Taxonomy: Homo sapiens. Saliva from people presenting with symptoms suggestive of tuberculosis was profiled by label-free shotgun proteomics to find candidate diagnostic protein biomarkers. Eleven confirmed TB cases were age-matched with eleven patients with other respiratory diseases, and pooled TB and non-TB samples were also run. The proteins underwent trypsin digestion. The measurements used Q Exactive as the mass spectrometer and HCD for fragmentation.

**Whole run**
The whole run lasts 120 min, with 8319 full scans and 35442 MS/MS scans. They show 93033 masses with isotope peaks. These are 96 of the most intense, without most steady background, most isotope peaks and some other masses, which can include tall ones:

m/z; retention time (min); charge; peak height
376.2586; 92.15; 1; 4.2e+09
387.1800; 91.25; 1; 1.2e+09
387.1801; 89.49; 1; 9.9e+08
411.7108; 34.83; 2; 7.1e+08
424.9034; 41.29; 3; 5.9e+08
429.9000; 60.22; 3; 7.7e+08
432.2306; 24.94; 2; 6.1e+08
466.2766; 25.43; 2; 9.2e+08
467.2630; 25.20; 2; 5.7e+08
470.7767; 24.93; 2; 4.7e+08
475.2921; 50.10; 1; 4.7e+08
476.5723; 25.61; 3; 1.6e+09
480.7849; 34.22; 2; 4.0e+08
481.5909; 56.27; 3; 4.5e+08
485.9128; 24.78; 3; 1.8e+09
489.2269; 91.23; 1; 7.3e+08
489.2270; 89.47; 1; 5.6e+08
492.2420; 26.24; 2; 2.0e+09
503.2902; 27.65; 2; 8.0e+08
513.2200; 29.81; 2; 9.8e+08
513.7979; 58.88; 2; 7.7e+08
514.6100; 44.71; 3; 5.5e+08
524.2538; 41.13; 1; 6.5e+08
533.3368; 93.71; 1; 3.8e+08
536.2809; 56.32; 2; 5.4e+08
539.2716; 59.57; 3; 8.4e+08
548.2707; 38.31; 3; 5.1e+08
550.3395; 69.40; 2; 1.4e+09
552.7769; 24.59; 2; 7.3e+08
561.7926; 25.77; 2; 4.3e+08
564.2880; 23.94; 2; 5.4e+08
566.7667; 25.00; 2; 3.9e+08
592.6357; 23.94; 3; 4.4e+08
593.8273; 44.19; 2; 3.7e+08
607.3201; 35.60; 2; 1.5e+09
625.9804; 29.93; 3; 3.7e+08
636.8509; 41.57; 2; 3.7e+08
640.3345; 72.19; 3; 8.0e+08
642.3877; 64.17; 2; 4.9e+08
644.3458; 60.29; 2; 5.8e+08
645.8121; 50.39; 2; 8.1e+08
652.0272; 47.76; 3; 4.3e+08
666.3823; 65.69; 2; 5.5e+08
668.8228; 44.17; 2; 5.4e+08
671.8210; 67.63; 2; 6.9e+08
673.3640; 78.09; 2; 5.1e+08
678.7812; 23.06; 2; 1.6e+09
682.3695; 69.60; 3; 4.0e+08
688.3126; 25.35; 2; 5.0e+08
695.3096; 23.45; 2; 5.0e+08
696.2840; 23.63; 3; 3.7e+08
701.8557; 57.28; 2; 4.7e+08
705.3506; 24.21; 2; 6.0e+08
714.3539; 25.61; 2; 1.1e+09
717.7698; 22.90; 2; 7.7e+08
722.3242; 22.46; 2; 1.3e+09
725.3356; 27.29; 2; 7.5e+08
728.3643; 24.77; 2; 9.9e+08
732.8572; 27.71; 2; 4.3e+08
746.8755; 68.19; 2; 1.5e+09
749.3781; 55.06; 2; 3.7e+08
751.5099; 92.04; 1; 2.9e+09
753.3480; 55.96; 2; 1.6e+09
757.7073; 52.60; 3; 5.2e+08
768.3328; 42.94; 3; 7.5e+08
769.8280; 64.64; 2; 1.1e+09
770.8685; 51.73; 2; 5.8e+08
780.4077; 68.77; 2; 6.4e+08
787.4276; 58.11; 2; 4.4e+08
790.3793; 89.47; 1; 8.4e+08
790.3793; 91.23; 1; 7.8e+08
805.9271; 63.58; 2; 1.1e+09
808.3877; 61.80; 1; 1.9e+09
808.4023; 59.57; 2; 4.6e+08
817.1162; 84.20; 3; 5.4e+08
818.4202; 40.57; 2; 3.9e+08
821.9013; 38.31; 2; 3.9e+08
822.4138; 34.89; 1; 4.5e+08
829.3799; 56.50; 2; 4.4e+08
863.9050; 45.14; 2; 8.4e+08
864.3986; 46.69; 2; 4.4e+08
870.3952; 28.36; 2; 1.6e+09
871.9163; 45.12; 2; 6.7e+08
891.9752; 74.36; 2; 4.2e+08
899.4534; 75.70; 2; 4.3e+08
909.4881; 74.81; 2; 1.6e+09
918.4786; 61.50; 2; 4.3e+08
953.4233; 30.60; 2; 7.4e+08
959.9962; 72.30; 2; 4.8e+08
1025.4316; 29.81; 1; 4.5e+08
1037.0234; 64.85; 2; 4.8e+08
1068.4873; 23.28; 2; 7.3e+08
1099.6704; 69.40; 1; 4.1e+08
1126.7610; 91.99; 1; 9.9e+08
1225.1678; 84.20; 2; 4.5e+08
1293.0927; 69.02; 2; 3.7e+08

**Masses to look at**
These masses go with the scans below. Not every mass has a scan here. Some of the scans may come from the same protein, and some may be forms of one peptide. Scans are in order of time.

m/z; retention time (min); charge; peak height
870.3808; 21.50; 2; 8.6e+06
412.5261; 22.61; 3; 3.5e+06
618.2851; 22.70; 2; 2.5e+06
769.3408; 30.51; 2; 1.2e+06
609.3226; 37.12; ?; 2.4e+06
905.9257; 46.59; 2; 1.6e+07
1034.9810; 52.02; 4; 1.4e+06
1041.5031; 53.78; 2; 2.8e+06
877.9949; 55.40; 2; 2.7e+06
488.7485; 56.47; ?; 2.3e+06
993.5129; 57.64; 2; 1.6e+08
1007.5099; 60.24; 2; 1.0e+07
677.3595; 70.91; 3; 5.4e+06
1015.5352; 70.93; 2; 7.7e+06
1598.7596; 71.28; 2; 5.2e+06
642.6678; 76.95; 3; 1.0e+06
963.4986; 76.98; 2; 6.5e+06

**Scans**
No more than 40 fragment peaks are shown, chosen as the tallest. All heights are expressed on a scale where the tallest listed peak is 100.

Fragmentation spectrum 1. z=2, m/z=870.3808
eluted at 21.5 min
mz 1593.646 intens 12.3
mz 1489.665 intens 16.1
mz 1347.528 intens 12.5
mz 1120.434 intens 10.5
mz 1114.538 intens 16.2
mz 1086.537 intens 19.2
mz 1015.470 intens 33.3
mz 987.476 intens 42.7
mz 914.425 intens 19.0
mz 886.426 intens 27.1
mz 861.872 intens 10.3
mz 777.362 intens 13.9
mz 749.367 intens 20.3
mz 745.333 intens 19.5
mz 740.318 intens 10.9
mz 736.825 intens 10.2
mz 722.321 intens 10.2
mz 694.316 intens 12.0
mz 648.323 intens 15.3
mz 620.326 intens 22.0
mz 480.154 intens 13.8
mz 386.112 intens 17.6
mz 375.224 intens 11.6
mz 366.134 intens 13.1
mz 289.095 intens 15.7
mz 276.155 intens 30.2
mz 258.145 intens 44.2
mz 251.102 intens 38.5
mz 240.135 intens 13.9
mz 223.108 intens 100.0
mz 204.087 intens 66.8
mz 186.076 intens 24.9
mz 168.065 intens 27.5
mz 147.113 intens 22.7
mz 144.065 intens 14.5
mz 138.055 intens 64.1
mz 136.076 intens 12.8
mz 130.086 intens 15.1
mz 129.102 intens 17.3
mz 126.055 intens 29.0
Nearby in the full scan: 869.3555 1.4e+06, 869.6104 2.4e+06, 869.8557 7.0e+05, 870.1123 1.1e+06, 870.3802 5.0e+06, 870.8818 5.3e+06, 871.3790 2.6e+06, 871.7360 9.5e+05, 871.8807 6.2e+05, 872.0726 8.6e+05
Candidate peptides:
1) SYS[+27.9949]C[+57.0215]QVTHEGSTVEK - uncertain
2) SYSC[+57.0215]QVT[+27.9949]HEGSTVEK - outside chance
These differ only in where the modification sits.
Labelled peaks (top candidate):
129.102	y1-H2O
130.086	y1-NH3
136.076	Y immonium
147.113	y1
223.108	a2
251.102	b2
258.145	y2-H2O
276.155	y2
289.095	C[+57.0215]Q internal
366.134	b3
375.224	y3
620.326	y6
736.825	y13-NH3(2+)
745.333	y13(2+)
749.367	y7
861.872	parent-NH3(2+)
886.426	y8
987.476	y9
1086.537	y10
1120.434	b9
1347.528	b12-H2O
1489.665	y13
1593.646	b14

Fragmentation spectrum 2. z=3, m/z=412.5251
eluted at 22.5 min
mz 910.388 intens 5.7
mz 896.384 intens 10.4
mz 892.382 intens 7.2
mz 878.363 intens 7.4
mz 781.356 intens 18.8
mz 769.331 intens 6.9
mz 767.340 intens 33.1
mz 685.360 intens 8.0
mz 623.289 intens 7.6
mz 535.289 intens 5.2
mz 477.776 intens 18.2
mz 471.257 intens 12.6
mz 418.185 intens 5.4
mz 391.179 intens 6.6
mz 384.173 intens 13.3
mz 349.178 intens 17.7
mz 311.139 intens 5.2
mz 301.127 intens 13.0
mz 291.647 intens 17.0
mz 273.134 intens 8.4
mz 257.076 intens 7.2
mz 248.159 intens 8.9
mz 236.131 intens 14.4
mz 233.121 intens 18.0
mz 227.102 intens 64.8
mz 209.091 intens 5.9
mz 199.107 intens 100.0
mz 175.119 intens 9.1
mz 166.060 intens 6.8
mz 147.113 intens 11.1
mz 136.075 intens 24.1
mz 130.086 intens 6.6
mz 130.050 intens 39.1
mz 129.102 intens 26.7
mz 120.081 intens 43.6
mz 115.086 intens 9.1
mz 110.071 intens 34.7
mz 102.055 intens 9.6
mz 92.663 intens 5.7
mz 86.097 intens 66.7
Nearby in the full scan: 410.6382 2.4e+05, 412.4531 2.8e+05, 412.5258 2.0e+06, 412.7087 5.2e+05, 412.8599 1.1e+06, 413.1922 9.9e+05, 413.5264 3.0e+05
Candidate peptides:
1) ELPEMDATSSR - probable
Labelled peaks:
86.097	L/I immonium
102.055	a1
175.119	y1
384.173	y7(2+)
767.340	y7
896.384	y8

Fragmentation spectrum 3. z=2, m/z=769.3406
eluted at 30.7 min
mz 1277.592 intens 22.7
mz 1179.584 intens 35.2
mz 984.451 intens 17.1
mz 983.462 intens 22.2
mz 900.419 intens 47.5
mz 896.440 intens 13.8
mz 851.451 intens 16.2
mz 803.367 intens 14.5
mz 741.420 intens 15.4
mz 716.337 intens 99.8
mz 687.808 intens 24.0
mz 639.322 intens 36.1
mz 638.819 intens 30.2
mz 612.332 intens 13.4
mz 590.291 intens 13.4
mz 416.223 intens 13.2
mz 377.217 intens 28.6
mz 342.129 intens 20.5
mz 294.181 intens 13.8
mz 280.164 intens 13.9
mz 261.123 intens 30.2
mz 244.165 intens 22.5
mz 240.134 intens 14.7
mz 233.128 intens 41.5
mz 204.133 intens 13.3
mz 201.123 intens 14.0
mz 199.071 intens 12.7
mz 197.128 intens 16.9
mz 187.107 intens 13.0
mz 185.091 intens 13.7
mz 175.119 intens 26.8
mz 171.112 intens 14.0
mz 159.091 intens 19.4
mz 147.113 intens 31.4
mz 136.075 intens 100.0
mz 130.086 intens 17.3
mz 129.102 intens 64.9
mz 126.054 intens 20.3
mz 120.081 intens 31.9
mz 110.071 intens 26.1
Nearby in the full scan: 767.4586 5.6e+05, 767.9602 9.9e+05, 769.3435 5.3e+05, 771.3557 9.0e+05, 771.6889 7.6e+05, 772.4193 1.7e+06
Candidate peptides: unidentified

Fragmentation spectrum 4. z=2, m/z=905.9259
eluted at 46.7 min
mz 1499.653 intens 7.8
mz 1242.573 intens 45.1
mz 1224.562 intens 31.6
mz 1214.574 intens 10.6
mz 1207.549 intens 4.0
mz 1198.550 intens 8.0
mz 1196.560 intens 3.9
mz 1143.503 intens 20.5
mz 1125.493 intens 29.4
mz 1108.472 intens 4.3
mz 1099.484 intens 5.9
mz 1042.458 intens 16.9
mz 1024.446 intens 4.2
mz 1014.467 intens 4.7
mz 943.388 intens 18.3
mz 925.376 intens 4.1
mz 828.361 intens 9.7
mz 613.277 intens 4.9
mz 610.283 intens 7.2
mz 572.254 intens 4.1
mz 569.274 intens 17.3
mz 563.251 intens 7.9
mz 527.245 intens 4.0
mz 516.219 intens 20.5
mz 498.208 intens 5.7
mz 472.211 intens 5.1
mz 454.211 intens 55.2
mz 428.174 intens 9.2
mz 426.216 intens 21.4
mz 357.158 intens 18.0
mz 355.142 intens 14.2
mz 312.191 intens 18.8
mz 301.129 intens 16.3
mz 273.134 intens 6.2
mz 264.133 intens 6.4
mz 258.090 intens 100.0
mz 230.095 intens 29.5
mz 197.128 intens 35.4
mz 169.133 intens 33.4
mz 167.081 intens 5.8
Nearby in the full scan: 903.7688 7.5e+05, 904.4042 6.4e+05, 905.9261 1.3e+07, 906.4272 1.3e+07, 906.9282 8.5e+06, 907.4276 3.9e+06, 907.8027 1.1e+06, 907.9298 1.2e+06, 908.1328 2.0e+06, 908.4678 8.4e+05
Candidate peptides:
1) HYTNPSQDVTVPC[+57.0215]PVP - secure
Labelled peaks:
197.128	y2-H2O
230.095	PC[+57.0215]-CO internal
258.090	PC[+57.0215] internal
273.134	a2
301.129	b2
312.191	y3
355.142	PC[+57.0215]P internal
357.158	VPC[+57.0215] internal
428.174	PSQD internal
454.211	y4-H2O
498.208	b4-H2O
516.219	b4
527.245	PSQDV internal
563.251	b10-H2O(2+)
569.274	y5
572.254	b10(2+)
613.277	b5
828.361	b7
925.376	b8-H2O
943.388	b8
1014.467	a9
1024.446	b9-H2O
1042.458	b9
1125.493	b10-H2O
1143.503	b10
1214.574	a11
1224.562	b11-H2O
1242.573	b11
1499.653	b13

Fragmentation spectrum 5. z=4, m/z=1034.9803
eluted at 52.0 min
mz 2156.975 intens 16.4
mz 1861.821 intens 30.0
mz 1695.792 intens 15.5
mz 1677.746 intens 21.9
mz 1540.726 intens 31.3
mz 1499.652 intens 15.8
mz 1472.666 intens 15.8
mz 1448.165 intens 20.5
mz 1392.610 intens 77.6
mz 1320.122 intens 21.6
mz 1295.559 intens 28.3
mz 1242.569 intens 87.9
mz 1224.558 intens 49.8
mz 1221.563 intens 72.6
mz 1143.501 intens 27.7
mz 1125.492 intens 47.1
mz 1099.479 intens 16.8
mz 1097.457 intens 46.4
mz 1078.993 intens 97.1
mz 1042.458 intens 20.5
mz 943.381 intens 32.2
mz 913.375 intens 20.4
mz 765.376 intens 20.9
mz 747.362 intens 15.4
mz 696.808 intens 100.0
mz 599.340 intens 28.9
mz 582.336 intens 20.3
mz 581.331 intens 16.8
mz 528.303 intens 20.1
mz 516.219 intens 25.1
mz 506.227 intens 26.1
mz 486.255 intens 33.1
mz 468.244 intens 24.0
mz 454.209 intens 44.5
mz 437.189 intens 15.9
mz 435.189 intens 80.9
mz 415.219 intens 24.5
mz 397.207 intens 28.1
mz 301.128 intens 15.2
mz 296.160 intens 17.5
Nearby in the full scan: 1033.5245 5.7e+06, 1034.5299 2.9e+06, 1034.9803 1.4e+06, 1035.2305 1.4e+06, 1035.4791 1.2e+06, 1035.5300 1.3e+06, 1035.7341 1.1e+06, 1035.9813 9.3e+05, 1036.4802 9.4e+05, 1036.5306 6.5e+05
Against scan 4, the neutral mass is about 2326.05 Da heavier. Shared peaks include that scan's b2, b4, b8, b9, b10, b11 and b13.
Candidate peptides:
1) HYTNPSQDVTVPC[+57.0215]PVPSTPPTPSPSTPPTPSPSC[+57.0215]C[+57.0215]HPR - probable
Labelled peaks:
296.160	TPP internal
301.128	b2
397.207	TPPT internal
415.219	DVTV internal
454.209	VPC[+57.0215]P internal
516.219	b4
696.808	y12(2+)
913.375	y7
943.381	b8
1042.458	b9
1078.993	y20(2+)
1097.457	y9
1125.492	b10-H2O
1143.501	b10
1221.563	y23(2+)
1224.558	b11-H2O
1242.569	b11
1295.559	y11
1392.610	y12
1448.165	y27(2+)
1499.652	b13
1677.746	y15
1861.821	y17
2156.975	y20

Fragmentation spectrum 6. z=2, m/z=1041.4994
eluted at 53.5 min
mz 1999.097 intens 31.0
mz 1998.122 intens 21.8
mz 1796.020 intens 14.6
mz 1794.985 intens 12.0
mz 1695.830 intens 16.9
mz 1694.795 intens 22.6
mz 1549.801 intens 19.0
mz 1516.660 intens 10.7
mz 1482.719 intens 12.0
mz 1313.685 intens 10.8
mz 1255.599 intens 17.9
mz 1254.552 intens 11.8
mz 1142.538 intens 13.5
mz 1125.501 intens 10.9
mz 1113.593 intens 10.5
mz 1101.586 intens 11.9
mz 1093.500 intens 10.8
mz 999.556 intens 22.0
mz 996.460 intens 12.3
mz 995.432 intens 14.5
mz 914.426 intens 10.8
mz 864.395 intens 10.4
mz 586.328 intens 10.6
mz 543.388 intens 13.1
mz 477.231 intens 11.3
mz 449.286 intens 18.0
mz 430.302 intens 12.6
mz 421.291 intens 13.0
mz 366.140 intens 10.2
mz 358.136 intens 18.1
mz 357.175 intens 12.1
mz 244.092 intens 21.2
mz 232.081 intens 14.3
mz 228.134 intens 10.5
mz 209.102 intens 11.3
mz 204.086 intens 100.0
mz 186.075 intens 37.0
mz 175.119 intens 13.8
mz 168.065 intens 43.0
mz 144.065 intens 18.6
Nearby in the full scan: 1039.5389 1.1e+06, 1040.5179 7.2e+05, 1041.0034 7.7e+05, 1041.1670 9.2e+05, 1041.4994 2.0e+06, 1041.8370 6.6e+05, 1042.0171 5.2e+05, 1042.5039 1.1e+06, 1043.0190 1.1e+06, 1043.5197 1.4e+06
Candidate peptides:
1) DQNLENLIEVNSHVSENK - probable
Labelled peaks:
244.092	b2
358.136	b3
477.231	y4
914.426	y8
996.460	y9-NH3
1125.501	y10-NH3
1142.538	y10

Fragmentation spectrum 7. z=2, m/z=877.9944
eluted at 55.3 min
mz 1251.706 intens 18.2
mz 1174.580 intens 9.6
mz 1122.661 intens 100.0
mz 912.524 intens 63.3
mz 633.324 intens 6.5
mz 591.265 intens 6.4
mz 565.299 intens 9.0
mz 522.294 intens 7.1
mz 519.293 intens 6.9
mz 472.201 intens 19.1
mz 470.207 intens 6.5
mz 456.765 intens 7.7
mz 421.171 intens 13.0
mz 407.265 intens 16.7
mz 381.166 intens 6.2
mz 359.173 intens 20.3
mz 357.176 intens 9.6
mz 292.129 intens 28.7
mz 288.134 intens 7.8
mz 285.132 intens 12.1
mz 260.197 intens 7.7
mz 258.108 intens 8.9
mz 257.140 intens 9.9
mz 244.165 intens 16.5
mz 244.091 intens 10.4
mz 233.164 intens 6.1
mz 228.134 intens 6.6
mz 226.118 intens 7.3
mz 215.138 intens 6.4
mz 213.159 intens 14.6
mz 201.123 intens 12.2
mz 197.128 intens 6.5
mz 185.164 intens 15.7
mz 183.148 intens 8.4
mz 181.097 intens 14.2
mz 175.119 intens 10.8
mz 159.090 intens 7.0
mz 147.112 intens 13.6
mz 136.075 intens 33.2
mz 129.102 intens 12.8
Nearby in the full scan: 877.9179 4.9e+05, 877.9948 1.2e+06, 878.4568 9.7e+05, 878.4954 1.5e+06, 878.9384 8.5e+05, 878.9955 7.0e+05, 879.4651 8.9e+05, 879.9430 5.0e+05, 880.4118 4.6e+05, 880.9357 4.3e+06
Candidate peptides:
1) LVYQEPIPTAQLVQR - probable
Labelled peaks:
136.075	Y immonium
175.119	y1
185.164	a2
213.159	b2
228.134	VQ internal
258.108	QE internal
292.129	YQ internal
421.171	YQE internal
456.765	y8(2+)
633.324	b5
912.524	y8
1122.661	y10
1251.706	y11

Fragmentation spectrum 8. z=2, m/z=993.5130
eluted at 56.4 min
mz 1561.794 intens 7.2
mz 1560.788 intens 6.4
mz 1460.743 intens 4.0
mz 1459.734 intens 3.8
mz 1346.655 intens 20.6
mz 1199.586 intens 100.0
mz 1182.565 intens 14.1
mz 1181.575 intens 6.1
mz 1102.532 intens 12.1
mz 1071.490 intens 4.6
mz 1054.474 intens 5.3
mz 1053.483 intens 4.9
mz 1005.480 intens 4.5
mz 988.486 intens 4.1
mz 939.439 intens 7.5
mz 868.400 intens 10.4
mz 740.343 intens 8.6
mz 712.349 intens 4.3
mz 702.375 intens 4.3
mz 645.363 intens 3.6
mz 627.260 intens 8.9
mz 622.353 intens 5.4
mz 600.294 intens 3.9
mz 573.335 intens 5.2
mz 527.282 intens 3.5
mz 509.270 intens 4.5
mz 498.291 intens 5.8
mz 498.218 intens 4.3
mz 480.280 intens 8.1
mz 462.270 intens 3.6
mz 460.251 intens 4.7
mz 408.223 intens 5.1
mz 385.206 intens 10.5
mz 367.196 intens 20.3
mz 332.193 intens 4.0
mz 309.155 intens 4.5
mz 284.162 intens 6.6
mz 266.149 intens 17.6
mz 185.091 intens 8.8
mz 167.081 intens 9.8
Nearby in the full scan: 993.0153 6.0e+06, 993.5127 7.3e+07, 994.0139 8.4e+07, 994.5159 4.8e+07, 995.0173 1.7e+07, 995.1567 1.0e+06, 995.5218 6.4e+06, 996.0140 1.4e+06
Candidate peptides:
1) AAPSVTLFPPSSEELQANK - secure
Labelled peaks:
167.081	PS-H2O internal
185.091	PS internal
309.155	b4-H2O
332.193	y3
385.206	PSVT internal
408.223	b5-H2O
460.251	y4
498.218	PPSSE internal
498.291	PSVTL internal
509.270	b6-H2O
527.282	b6
573.335	y5
600.294	y11(2+)
622.353	b7-H2O
627.260	PPSSEE internal
645.363	PSVTLF internal
702.375	y6
1005.480	y9
1102.532	y10
1181.575	y11-H2O
1182.565	y11-NH3
1199.586	y11
1346.655	y12
1459.734	y13
1460.743	y13 isotope
1560.788	y14
1561.794	y14 isotope

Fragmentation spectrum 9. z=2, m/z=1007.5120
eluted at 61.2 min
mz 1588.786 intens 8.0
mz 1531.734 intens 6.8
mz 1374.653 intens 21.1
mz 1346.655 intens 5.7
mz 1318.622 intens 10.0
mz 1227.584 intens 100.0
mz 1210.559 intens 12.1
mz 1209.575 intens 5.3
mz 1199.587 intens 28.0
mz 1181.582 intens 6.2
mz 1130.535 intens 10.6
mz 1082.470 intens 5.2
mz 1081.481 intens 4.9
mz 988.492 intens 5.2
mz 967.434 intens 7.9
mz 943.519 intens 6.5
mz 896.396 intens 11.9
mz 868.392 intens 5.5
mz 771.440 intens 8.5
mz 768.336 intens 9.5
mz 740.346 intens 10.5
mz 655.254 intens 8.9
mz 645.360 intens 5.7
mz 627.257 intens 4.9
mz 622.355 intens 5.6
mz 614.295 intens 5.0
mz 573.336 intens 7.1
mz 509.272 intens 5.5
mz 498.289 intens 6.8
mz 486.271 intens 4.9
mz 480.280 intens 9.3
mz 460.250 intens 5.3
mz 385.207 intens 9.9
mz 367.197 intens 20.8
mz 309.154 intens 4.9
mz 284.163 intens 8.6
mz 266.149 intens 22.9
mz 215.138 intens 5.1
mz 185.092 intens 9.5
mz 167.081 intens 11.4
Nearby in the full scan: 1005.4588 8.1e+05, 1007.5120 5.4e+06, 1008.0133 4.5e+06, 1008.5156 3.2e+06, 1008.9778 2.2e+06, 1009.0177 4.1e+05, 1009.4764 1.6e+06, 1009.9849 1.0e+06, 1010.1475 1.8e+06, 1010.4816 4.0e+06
Candidate peptides:
1) AAPSVTLFPPSS[+27.9949]EELQANK - outside chance
2) AAPSVTLFPPS[+27.9949]SEELQANK - outside chance
These differ only in where the modification sits.
Labelled peaks (top candidate):
167.081	PS-H2O internal
185.092	PS internal
215.138	TL internal
309.154	b4-H2O
385.207	PSVT internal
460.250	y4
498.289	PSVTL internal
509.272	b6-H2O
573.336	y5
614.295	y11(2+)
622.355	b7-H2O
645.360	PSVTLF internal
655.254	PPSS[+27.9949]EE internal
1130.535	y10
1209.575	y11-H2O
1210.559	y11-NH3
1227.584	y11
1374.653	y12
1588.786	y14

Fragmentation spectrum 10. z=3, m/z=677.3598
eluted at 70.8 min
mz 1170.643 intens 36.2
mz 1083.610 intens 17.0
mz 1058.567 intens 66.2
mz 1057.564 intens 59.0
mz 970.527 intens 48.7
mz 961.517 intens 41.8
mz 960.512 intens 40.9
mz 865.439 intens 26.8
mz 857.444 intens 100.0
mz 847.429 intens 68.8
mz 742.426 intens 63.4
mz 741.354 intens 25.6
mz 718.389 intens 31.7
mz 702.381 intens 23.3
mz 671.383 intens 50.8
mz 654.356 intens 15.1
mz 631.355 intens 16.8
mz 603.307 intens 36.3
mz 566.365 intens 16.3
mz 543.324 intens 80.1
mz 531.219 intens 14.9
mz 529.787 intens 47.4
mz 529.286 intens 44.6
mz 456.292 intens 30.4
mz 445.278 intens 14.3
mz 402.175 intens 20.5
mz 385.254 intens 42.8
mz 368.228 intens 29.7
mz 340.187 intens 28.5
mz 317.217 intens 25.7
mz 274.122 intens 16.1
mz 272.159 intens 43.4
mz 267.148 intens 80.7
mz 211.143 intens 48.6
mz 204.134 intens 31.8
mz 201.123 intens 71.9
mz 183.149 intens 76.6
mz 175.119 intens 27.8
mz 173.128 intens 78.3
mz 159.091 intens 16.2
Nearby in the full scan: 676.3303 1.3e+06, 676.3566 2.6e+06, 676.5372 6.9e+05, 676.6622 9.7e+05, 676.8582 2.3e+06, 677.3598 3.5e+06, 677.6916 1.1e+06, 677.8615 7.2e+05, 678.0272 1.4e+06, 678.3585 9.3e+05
Candidate peptides:
1) SLAMAASDISLLDAQSAPLR - secure
Labelled peaks:
173.128	a2
175.119	y1
183.149	PL-CO internal
201.123	b2
211.143	PL internal
272.159	b3
274.122	AMA internal
368.228	y3-NH3
385.254	y3
456.292	y4
543.324	y5
654.356	y6-NH3
671.383	y6
857.444	y8
970.527	y9
1083.610	y10
1170.643	y11

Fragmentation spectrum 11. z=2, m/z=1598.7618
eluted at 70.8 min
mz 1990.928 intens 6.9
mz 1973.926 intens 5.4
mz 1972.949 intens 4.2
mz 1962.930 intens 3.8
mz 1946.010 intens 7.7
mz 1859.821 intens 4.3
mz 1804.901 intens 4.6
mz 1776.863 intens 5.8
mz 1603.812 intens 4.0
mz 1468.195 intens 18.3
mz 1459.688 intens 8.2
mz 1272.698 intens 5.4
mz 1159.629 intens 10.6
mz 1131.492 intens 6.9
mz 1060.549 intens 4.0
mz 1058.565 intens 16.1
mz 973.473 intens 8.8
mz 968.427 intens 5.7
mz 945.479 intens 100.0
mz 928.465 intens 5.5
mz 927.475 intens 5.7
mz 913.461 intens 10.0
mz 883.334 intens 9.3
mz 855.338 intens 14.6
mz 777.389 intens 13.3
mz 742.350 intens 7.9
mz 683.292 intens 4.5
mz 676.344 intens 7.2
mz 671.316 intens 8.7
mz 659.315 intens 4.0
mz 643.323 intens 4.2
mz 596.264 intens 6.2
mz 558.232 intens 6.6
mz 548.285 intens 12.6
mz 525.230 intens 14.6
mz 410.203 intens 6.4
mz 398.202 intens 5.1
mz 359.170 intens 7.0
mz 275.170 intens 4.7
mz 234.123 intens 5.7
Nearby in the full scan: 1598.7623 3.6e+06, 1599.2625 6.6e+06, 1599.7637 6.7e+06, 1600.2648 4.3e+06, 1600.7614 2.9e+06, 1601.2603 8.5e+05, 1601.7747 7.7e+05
Candidate peptides:
1) NFPPSQDASGDLYTTS[+27.9949]SQLTLPATQC[+57.0215]LAGK - outside chance
2) NFPPSQDASGDLYTTSS[+27.9949]QLTLPATQC[+57.0215]LAGK - outside chance
3) NFPPSQDASGDLYTT[+27.9949]SSQLTLPATQC[+57.0215]LAGK - outside chance
4) NFPPSQDASGDLYT[+27.9949]TSSQLTLPATQC[+57.0215]LAGK - outside chance
These differ only in where the modification sits.
Labelled peaks (top candidate):
234.123	a2
275.170	y3
359.170	b3
398.202	PATQ internal
410.203	PPSQ internal
525.230	PPSQD internal
548.285	y5
558.232	PATQC[+57.0215] internal
596.264	PPSQDA internal
643.323	a6
659.315	y6-NH3
671.316	b6
676.344	y6
777.389	y7
927.475	y9-H2O
945.479	y9
1058.565	y10
1272.698	y12
1459.688	y28-NH3(2+)
1468.195	y28(2+)
1804.901	y17

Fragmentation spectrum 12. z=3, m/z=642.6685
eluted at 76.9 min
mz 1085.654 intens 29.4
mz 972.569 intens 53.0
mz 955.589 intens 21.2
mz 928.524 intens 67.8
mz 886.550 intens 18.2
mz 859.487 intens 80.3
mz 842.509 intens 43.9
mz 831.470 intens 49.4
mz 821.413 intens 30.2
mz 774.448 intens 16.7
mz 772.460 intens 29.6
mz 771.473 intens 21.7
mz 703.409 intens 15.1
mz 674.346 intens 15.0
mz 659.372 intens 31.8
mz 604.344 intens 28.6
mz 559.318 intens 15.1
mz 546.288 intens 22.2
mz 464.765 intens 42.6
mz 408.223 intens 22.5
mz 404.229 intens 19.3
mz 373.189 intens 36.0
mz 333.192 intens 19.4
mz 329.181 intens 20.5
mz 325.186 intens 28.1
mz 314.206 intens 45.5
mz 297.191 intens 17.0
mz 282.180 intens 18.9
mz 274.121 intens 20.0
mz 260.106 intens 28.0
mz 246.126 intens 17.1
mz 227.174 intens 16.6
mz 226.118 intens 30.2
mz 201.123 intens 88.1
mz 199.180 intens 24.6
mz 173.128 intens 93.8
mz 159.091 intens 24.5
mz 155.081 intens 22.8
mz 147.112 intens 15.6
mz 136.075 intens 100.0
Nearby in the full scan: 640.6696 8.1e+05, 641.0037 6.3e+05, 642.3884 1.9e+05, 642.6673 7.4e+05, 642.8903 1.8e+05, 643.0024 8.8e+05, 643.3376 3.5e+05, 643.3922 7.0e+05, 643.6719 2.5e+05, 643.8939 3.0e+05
Candidate peptides:
1) VC[+57.0215]LISDFYPGAVTVAWK - secure
Labelled peaks:
136.075	Y immonium
147.112	y1
159.091	W immonium
226.118	PGA internal
260.106	b2
314.206	LIS internal
325.186	PGAV internal
329.181	GAVT internal
333.192	y2
373.189	b3
404.229	y3
464.765	y9(2+)
604.344	y5
703.409	y6
774.448	y7
831.470	y8
928.524	y9

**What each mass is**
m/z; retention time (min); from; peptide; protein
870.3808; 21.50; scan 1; SYS[+27.9949]C[+57.0215]QVTHEGSTVEK (site uncertain); IGLC2 (or a close relative)
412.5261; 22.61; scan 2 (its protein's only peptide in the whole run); ELPEMDATSSR; MAPK8IP3 (rests on one peptide)
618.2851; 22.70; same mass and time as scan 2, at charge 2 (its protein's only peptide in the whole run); ELPEMDATSSR; MAPK8IP3 (rests on one peptide)
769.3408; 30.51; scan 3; unknown; -
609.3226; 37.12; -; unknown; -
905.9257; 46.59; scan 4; HYTNPSQDVTVPC[+57.0215]PVP; IGHA1
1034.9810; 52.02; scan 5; HYTNPSQDVTVPC[+57.0215]PVPSTPPTPSPSTPPTPSPSC[+57.0215]C[+57.0215]HPR; IGHA1
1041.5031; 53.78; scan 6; DQNLENLIEVNSHVSENK; SCEL
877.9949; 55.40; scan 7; LVYQEPIPTAQLVQR; PSMA2
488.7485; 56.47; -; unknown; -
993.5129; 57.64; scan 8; AAPSVTLFPPSSEELQANK; IGLC2 (or a close relative)
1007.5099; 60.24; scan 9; AAPSVTLFPPSS[+27.9949]EELQANK (only a guess); IGLC2 (or a close relative), if the peptide is right
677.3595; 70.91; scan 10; SLAMAASDISLLDAQSAPLR; LGB of Bos taurus, a contaminant
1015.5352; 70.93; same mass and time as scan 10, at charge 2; SLAMAASDISLLDAQSAPLR; LGB of Bos taurus, a contaminant
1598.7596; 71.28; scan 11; NFPPSQDASGDLYTTS[+27.9949]SQLTLPATQC[+57.0215]LAGK (only a guess); IGHA1, if the peptide is right
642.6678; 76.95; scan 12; VC[+57.0215]LISDFYPGAVTVAWK; IGLC2 (or a close relative)
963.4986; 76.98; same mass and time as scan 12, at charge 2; VC[+57.0215]LISDFYPGAVTVAWK; IGLC2 (or a close relative)

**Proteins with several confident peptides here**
- Scans 1, 8 and 12: 3 peptides of Immunoglobulin lambda constant 2 (IGLC2, P0DOY2). These scans cover residues 5-23, 27-43 and 84-98 of its 106 residues. Each could also come from a close relative. Scan 9 may belong here too.
- Scans 4 and 5: 2 peptides of Immunoglobulin heavy constant alpha 1 (IGHA1, P01876). These scans cover residues 89-126 of its 398 residues. Scan 11 may belong here too.